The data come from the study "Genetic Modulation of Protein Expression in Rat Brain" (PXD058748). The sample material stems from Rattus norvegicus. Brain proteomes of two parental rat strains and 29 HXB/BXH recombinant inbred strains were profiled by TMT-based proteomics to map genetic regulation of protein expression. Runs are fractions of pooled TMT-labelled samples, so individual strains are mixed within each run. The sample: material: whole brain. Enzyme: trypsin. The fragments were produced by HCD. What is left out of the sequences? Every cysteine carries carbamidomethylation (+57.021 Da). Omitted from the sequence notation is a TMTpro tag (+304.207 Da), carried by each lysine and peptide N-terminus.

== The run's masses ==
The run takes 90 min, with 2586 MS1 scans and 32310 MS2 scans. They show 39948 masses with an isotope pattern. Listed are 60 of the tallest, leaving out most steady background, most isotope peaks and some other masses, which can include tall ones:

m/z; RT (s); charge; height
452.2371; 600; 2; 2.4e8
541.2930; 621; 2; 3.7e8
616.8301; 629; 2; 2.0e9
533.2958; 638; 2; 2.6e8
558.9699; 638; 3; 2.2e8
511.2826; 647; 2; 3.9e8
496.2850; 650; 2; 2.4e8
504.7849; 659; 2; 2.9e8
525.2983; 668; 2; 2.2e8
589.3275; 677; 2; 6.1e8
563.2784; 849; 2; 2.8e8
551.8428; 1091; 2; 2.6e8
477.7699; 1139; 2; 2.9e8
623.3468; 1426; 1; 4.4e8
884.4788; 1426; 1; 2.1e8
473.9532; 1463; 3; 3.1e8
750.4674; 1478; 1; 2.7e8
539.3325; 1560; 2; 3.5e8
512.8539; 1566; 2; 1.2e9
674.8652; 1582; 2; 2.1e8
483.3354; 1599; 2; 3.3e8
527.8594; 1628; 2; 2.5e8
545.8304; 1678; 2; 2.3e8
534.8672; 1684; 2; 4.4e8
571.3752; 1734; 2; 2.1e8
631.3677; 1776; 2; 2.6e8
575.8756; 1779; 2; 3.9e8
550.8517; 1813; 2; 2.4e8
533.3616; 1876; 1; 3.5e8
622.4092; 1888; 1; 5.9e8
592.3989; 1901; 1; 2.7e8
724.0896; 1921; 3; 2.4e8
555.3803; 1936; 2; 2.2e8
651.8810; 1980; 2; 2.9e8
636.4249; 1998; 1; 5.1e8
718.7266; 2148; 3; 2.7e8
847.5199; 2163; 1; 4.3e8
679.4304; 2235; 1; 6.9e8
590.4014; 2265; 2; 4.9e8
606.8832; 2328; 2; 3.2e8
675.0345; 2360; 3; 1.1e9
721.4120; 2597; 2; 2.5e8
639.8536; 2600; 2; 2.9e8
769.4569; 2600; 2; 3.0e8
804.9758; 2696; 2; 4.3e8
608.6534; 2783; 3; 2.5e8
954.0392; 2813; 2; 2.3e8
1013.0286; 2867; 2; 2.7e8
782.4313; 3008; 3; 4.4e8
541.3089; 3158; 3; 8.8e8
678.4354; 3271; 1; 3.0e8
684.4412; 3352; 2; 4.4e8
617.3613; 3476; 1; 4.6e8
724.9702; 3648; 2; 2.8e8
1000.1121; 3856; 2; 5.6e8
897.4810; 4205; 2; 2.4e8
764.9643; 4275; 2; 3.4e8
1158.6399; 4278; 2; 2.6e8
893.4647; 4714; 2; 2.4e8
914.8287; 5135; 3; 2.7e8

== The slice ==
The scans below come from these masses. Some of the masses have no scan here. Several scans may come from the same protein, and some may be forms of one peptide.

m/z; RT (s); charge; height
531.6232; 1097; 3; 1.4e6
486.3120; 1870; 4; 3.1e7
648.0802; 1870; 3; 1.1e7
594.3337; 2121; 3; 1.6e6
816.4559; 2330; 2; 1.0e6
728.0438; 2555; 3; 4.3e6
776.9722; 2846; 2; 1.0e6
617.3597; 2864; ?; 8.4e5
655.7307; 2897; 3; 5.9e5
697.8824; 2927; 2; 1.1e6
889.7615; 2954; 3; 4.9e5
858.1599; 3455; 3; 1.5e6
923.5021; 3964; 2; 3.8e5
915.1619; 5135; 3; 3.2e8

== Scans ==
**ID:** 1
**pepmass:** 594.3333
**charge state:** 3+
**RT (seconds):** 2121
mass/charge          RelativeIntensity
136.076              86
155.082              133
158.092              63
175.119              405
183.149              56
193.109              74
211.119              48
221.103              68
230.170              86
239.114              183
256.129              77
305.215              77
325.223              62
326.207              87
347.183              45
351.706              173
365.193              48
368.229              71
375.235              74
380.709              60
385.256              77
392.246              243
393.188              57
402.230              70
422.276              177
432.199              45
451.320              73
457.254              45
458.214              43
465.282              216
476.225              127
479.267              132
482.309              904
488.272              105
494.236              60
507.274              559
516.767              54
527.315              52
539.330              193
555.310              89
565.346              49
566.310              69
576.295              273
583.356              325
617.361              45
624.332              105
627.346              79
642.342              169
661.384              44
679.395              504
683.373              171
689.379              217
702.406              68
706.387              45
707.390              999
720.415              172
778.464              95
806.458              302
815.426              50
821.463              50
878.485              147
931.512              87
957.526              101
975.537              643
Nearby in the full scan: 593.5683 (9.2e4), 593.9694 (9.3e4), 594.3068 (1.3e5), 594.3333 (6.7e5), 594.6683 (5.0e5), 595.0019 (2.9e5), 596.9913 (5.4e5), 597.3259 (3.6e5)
Assignments: y1 = 175.119, y3 = 385.256, y4 = 482.309, y5 = 583.356, y6 = 720.415, y7 = 821.463, y8 = 878.485, y9 = 975.537, y9(2+) = 488.272, b1 = 392.246, b2 = 507.274, b4 = 707.390, b5 = 806.458, y1-NH3 = 158.092, y3-NH3 = 368.229, y4-NH3 = 465.282, y5-H2O = 565.346, y6-H2O = 702.406, y6-H2O(2+) = 351.706, y7-H2O(2+) = 402.230, y9-H2O = 957.526, y9-H2O(2+) = 479.267, b3-H2O = 576.295, b4-H2O = 689.379, a3 = 566.310, a4 = 679.395, a5 = 778.464, PG internal = 155.082, TH-CO internal = 211.119, TH-H2O internal = 221.103, TH internal = 239.114, PGT internal = 256.129, PGTH internal = 393.188, PGTHT internal = 494.236, intact tag = 305.215
Leading candidate: SDSLVPGTHTPPIR
Certainty: confident, 99%

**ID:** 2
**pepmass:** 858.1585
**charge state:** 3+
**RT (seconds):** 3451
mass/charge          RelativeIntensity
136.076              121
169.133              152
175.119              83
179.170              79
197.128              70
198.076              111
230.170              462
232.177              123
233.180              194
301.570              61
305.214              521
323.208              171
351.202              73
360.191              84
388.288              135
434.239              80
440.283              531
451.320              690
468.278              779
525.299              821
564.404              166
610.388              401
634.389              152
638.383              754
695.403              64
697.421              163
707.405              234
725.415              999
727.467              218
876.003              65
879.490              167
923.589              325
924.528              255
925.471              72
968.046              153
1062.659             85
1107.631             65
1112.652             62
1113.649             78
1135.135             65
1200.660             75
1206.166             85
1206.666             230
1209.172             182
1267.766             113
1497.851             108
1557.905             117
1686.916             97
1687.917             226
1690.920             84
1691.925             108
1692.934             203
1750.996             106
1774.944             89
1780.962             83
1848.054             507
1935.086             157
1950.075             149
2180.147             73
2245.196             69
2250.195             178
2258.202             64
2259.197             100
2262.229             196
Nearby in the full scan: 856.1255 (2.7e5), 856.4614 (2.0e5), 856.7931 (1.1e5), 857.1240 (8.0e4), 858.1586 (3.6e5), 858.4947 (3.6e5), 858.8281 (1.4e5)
Assignments: y1 = 451.320, y2 = 564.404, y3 = 727.467, y5 = 923.589, y8 = 1267.766, y8(2+) = 634.389, y10 = 1497.851, y13 = 1750.996, y13(2+) = 876.003, y14 = 1848.054, y14(2+) = 924.528, y15 = 1935.086, y15(2+) = 968.046, b1 = 468.278, b2 = 525.299, b3 = 638.383, b4 = 725.415, b6 = 879.490, y6-NH3 = 1062.659, b4-H2O = 707.405, a1 = 440.283, a3 = 610.388, a4 = 697.421, PV-CO internal = 169.133, PV internal = 197.128, PGPV internal = 351.202, PVY internal = 360.191, Imm-Y = 136.076, intact tag = 305.214
Leading candidate: YGLSPGPVTESTRPVYLK
Certainty: confident, 99%

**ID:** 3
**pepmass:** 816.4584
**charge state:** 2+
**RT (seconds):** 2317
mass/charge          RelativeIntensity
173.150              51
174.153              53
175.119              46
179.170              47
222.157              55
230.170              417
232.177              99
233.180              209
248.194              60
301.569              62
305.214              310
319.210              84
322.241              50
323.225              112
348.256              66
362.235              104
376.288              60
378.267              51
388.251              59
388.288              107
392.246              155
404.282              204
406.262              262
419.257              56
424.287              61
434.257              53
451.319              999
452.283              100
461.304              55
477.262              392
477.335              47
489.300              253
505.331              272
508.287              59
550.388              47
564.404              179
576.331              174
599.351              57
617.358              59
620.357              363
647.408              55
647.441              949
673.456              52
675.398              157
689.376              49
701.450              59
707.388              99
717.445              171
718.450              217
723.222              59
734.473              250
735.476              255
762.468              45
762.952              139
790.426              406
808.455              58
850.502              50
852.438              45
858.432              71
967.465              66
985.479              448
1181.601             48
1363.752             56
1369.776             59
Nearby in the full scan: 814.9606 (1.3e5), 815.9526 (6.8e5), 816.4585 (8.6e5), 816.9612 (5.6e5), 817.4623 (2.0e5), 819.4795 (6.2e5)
Assignments: y1 = 451.319, y2 = 550.388, y3 = 647.441, y4 = 762.468, b1 = 406.262, b2 = 505.331, b3 = 620.357, b4 = 707.388, b6 = 985.479, b8 = 1181.601, b4-H2O = 689.376, b5-H2O = 852.438, b6-H2O = 967.465, a1 = 378.267, a2 = 477.335, intact tag = 305.214
Leading candidate: TVDSYDPVK
Certainty: confident, 99%

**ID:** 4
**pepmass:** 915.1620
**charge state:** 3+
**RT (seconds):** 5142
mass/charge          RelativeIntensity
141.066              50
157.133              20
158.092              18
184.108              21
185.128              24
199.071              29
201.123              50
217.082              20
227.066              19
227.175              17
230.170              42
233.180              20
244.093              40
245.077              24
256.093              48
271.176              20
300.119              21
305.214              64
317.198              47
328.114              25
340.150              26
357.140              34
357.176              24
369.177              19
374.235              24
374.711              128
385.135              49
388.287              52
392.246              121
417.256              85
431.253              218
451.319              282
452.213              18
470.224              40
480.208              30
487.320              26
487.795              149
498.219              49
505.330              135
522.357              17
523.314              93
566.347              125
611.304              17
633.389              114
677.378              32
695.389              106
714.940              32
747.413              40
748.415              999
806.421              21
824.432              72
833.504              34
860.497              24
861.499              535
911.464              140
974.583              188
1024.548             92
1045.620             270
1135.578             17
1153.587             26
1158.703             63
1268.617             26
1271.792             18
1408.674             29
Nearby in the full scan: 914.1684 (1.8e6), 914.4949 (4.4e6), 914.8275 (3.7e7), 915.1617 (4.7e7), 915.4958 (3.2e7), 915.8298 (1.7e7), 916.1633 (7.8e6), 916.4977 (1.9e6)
Assignments: y1 = 451.319, y2 = 566.347, y3 = 695.389, y4 = 824.432, y5 = 911.464, y6 = 1024.548, y7 = 1153.587, y8 = 1268.617, b1 = 392.246, b2 = 505.330, b3 = 633.389, b4 = 748.415, b5 = 861.499, b6 = 974.583, b7 = 1045.620, b8 = 1158.703, b9 = 1271.792, y3-H2O = 677.378, y4-H2O = 806.421, y7-H2O = 1135.578, y10-CH4SO = 1408.674, b2-H2O = 487.320, a5 = 833.504, IA-CO internal = 157.133, IA internal = 185.128, SE-H2O internal = 199.071, LS internal = 201.123, SE internal = 217.082, DE-H2O internal = 227.066, II internal = 227.175, QD internal = 244.093, DE internal = 245.077, LQD internal = 357.176, intact tag = 305.214
Leading candidate: SLQDIIAILGM(ox)DELSEEDK
Certainty: probable, 90%

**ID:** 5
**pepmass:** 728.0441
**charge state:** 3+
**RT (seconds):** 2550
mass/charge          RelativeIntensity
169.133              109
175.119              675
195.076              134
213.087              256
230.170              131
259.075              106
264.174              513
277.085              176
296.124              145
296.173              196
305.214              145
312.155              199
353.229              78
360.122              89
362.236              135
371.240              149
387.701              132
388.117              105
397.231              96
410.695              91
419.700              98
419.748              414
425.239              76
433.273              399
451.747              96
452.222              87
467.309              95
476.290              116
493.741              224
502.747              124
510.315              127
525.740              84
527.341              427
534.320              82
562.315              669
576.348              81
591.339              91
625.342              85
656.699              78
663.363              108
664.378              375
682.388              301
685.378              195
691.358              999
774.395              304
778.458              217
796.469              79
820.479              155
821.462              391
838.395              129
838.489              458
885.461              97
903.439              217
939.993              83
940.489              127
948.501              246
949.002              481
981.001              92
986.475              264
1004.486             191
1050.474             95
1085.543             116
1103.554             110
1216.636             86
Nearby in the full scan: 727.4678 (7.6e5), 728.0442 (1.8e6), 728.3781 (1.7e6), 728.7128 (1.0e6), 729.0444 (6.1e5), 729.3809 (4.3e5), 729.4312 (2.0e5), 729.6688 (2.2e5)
Assignments: y1 = 175.119, y4 = 591.339, y4(2+) = 296.173, y7(2+) = 451.747, b1 = 362.236, b2 = 433.273, b3 = 562.315, b4 = 691.358, b5 = 838.395, y4-CH4SO = 527.341, y4-CH4SO(2+) = 264.174, y7-CH4SO = 838.489, y7-NH3 = 885.461, y7-CH4SO(2+) = 419.748, b5-CH4SO = 774.395, b6-CH4SO = 903.439, b7-CH4SO = 1004.486, b7-H2O = 1050.474, b8-CH4SO = 1103.554, b9-CH4SO = 1216.636, a3 = 534.320, a4 = 663.363, PVD internal = 312.155, IPVD internal = 425.239, intact tag = 305.214
Leading candidate: GAEEM(ox)ETVIPVDIM(ox)RR
Certainty: confident, 99%

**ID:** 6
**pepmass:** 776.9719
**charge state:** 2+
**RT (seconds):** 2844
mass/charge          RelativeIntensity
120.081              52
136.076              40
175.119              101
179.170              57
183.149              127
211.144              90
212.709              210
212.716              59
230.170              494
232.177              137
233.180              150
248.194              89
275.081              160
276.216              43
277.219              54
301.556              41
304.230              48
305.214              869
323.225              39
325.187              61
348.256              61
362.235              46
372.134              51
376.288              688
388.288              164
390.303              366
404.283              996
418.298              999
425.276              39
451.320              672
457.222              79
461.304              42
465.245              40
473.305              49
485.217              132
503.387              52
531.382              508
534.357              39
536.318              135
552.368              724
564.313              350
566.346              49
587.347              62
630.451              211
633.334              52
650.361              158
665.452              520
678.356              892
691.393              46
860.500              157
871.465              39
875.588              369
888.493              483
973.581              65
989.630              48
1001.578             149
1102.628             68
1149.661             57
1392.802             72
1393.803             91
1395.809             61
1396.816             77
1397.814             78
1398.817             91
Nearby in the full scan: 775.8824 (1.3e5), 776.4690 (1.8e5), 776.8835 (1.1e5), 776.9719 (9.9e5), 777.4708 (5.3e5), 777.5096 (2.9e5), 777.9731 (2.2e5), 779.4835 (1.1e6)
Assignments: y1 = 451.320, y2 = 552.368, y3 = 665.452, y5 = 875.588, y6 = 989.630, y7 = 1149.661, b1 = 404.283, b2 = 564.313, b3 = 678.356, b5 = 888.493, b6 = 1001.578, b7 = 1102.628, y2-H2O = 534.357, b5-NH3 = 871.465, a1 = 376.288, a2 = 536.318, a3 = 650.361, a5 = 860.500, a6 = 973.581, PI-CO internal = 183.149, PI internal = 211.144, CN internal = 275.081, NPI internal = 325.187, CNP internal = 372.134, PIIT internal = 425.276, CNPI internal = 485.217, intact tag = 305.214
Leading candidate: VCNPIITK
Certainty: confident, 98%

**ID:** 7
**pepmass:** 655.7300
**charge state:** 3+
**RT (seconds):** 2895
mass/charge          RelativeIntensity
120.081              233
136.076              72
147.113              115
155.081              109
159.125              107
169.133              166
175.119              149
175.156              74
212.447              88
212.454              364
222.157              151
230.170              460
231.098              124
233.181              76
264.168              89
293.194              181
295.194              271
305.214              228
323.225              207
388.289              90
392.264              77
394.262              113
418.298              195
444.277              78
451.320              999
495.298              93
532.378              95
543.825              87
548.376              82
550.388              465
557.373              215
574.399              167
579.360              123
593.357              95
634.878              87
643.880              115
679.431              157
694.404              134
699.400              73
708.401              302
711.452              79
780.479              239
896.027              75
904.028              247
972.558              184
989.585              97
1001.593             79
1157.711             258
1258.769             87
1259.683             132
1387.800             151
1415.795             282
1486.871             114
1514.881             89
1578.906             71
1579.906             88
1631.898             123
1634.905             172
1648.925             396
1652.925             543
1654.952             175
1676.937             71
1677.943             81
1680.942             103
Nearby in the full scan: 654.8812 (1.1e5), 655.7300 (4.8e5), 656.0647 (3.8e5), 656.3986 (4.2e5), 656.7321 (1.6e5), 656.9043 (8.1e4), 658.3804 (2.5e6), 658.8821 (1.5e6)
Assignments: y1 = 451.320, y2 = 550.388, y3 = 679.431, y4 = 780.479, b1 = 418.298, b2 = 574.399, b7 = 989.585, b7(2+) = 495.298, b8(2+) = 543.825, b9(2+) = 593.357, b10(2+) = 643.880, b11 = 1415.795, b11(2+) = 708.401, y2-H2O = 532.378, b2-NH3 = 557.373, b4-NH3 = 711.452, b7-NH3 = 972.558, b10-H2O(2+) = 634.878, b11-H2O(2+) = 699.400, a11 = 1387.800, Imm-F = 120.081, intact tag = 305.214
Leading candidate: LRPGFGGPVTEVK
Certainty: confident, 99%

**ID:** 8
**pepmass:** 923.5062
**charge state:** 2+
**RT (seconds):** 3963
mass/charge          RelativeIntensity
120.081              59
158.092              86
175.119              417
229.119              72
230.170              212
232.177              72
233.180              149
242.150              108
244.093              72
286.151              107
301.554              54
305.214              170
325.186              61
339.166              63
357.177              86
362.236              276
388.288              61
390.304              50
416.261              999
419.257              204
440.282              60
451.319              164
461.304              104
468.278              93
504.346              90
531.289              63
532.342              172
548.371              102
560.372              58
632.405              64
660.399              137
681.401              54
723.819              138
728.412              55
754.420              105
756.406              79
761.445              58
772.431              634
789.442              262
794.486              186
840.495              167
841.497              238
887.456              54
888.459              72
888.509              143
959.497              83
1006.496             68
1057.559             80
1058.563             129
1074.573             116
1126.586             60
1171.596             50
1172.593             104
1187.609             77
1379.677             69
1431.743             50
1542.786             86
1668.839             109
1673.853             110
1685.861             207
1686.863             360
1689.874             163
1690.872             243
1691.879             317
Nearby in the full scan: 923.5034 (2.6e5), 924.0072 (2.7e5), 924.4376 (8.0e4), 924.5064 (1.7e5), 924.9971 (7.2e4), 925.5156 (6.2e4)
Assignments: y1 = 175.119, y3 = 416.261, y4 = 531.289, y6 = 772.431, y7 = 887.456, y9 = 1057.559, b1 = 362.236, b2 = 419.257, b3 = 532.342, b4 = 660.399, b5 = 789.442, b6 = 888.509, b8 = 1074.573, y1-NH3 = 158.092, y2-NH3 = 286.151, y6-H2O = 754.420, a3 = 504.346, a4 = 632.405, a5 = 761.445, EV internal = 229.119, LQ internal = 242.150, DQ internal = 244.093, QEV-H2O internal = 339.166, QEV internal = 357.177, intact tag = 305.214
Leading candidate: GGLQEVADQLDLQR
Certainty: confident, 99%

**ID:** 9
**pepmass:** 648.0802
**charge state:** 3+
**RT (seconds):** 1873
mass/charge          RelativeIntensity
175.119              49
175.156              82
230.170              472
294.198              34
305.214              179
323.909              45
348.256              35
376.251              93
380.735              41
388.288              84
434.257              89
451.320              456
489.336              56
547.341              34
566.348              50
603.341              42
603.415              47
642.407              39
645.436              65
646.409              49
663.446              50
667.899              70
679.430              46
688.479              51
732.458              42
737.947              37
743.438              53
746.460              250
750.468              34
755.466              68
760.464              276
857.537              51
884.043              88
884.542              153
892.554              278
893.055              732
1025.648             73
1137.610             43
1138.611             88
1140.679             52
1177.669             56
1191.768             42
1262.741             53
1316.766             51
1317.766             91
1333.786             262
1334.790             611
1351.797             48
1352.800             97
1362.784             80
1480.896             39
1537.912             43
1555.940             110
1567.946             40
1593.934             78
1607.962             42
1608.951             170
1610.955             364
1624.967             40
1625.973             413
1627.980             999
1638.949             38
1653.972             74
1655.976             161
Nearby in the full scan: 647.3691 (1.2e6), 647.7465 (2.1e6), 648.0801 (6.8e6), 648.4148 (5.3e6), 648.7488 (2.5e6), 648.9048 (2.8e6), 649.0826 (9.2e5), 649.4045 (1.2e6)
Assignments: y1 = 451.320, y2 = 566.348, y3 = 679.430, b1 = 376.251, b2 = 489.336, b3 = 645.436, b4 = 760.464, b4(2+) = 380.735, b8(2+) = 746.460, b4-NH3 = 743.438, b8-NH3(2+) = 737.947, a1 = 348.256, p-NH3(3+) = 642.407, intact tag = 305.214
Leading candidate: ALRDAKLDK
Certainty: confident, 99%

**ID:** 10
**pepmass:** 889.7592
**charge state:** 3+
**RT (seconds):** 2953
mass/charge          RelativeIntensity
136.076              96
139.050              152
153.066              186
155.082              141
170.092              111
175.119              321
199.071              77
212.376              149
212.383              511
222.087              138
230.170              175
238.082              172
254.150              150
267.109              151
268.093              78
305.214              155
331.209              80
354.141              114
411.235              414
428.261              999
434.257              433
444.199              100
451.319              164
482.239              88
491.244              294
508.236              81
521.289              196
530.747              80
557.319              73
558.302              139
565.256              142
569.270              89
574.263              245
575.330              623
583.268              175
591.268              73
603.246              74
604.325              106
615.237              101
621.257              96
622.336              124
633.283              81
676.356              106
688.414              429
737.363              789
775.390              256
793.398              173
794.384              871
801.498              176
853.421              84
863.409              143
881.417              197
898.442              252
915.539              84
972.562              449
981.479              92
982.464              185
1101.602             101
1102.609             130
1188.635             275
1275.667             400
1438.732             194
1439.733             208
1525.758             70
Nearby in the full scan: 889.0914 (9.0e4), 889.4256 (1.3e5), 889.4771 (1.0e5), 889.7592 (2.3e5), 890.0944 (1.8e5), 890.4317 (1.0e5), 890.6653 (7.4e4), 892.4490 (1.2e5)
Assignments: y1 = 175.119, y3 = 331.209, y4 = 428.261, y5 = 575.330, y6 = 688.414, y7 = 801.498, y8 = 915.539, y9 = 972.562, y10 = 1101.602, y11 = 1188.635, y12 = 1275.667, y13 = 1438.732, y14 = 1525.758, b1 = 434.257, b2 = 521.289, b3 = 622.336, b4 = 737.363, b5 = 794.384, b6 = 881.417, y4-NH3 = 411.235, y5-NH3 = 558.302, b3-H2O = 604.325, b6-H2O = 863.409, a6 = 853.421, PG internal = 155.082, PGV internal = 254.150, Imm-Y = 136.076, intact tag = 305.214, y10 13C = 1102.609, y13 13C = 1439.733
Leading candidate: ESTDGSM(ox)NSYSSEGNLIFPGVR
Certainty: confident, 99%

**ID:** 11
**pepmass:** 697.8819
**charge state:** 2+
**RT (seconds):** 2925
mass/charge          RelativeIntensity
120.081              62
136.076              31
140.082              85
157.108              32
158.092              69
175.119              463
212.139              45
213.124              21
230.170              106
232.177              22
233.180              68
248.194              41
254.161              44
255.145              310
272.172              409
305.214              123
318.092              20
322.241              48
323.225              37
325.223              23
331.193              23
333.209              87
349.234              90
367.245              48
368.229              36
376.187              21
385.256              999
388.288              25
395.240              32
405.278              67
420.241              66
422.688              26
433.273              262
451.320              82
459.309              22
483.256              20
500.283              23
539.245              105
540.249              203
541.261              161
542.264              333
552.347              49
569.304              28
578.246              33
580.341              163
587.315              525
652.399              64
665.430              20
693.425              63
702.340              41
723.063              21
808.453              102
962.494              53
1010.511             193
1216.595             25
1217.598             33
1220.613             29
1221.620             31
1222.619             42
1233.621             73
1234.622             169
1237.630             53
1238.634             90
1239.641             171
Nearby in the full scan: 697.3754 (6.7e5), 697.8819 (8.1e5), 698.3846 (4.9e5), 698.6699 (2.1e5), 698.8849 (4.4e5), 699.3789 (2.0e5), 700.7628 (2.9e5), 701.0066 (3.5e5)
Assignments: y1 = 175.119, y2 = 272.172, y3 = 385.256, y4 = 500.283, y5 = 587.315, y6 = 702.340, y8 = 962.494, b1 = 433.273, b2 = 580.341, b3 = 693.425, b4 = 808.453, b6 = 1010.511, y1-H2O = 157.108, y1-NH3 = 158.092, y2-H2O = 254.161, y2-NH3 = 255.145, y3-H2O = 367.245, y3-NH3 = 368.229, y4-NH3 = 483.256, y5-H2O = 569.304, a1 = 405.278, a2 = 552.347, a3 = 665.430, DSD internal = 318.092, FLD internal = 376.187, Imm-F = 120.081, intact tag = 305.214
Leading candidate: QFLDSDIPR
Certainty: confident, 99%

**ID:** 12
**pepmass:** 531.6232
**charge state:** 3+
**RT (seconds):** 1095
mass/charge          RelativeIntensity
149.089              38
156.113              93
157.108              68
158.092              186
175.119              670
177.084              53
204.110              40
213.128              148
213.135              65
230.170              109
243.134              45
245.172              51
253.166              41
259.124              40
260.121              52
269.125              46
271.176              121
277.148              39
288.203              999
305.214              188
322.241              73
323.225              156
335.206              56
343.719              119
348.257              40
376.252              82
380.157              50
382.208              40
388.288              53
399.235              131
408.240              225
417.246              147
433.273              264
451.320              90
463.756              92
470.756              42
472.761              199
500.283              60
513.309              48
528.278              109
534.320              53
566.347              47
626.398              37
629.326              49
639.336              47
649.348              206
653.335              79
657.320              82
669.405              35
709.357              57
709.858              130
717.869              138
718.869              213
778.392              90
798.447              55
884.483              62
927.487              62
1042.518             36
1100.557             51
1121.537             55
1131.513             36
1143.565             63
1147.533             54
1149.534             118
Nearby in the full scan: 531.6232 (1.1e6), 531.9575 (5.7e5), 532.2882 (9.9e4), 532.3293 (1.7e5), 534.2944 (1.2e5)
Assignments: y1 = 175.119, y2 = 288.203, y3 = 417.246, y5(2+) = 343.719, y6(2+) = 408.240, y7(2+) = 472.761, b1 = 433.273, b2 = 534.320, b3 = 649.348, b4 = 778.392, b8(2+) = 653.335, y1-H2O = 157.108, y1-NH3 = 158.092, y2-NH3 = 271.176, y3-H2O = 399.235, y5-NH3 = 669.405, y5-NH3(2+) = 335.206, y6-NH3 = 798.447, y7-NH3 = 927.487, y7-H2O(2+) = 463.756, y8-NH3 = 1042.518, y9-NH3 = 1143.565, LE internal = 243.134, EERL internal = 528.278, intact tag = 305.214
Leading candidate: QTDEERLELR
Certainty: confident, 99%

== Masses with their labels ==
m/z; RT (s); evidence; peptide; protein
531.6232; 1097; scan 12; QTDEERLELR; Phactr1
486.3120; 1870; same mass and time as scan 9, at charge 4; ALRDAKLDK; Hspa8 (or a close relative)
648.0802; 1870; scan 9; ALRDAKLDK; Hspa8 (or a close relative)
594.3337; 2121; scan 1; SDSLVPGTHTPPIR; Phactr1
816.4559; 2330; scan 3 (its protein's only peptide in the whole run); TVDSYDPVK; Klhl2 (rests on one peptide)
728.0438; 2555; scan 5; GAEEM(ox)ETVIPVDIM(ox)RR; Park7
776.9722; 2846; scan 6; VCNPIITK; Hspa8
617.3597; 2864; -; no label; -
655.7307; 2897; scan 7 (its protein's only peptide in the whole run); LRPGFGGPVTEVK; Gabra4 (rests on one peptide)
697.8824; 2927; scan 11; QFLDSDIPR; Kif1a
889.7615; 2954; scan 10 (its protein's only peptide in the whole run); ESTDGSM(ox)NSYSSEGNLIFPGVR; Rims2 (rests on one peptide)
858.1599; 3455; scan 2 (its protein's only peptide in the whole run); YGLSPGPVTESTRPVYLK; Lemd3 (rests on one peptide)
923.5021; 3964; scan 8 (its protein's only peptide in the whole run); GGLQEVADQLDLQR; Cnot8 (rests on one peptide)
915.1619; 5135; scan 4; SLQDIIAILGM(ox)DELSEEDK; Atp5f1b

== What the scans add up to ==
- Scans 1 and 12: 2 peptides of Phosphatase and actin regulator 1 (Phactr1, P62024). These scans cover residues 95-108 and 446-455 of its 580 residues.
- Scans 6 and 9: 2 peptides of Heat shock cognate 71 kDa protein (Hspa8, P63018). These scans cover residues 320-328 and 602-609 of its 646 residues. 1 of the peptides could also come from a close relative.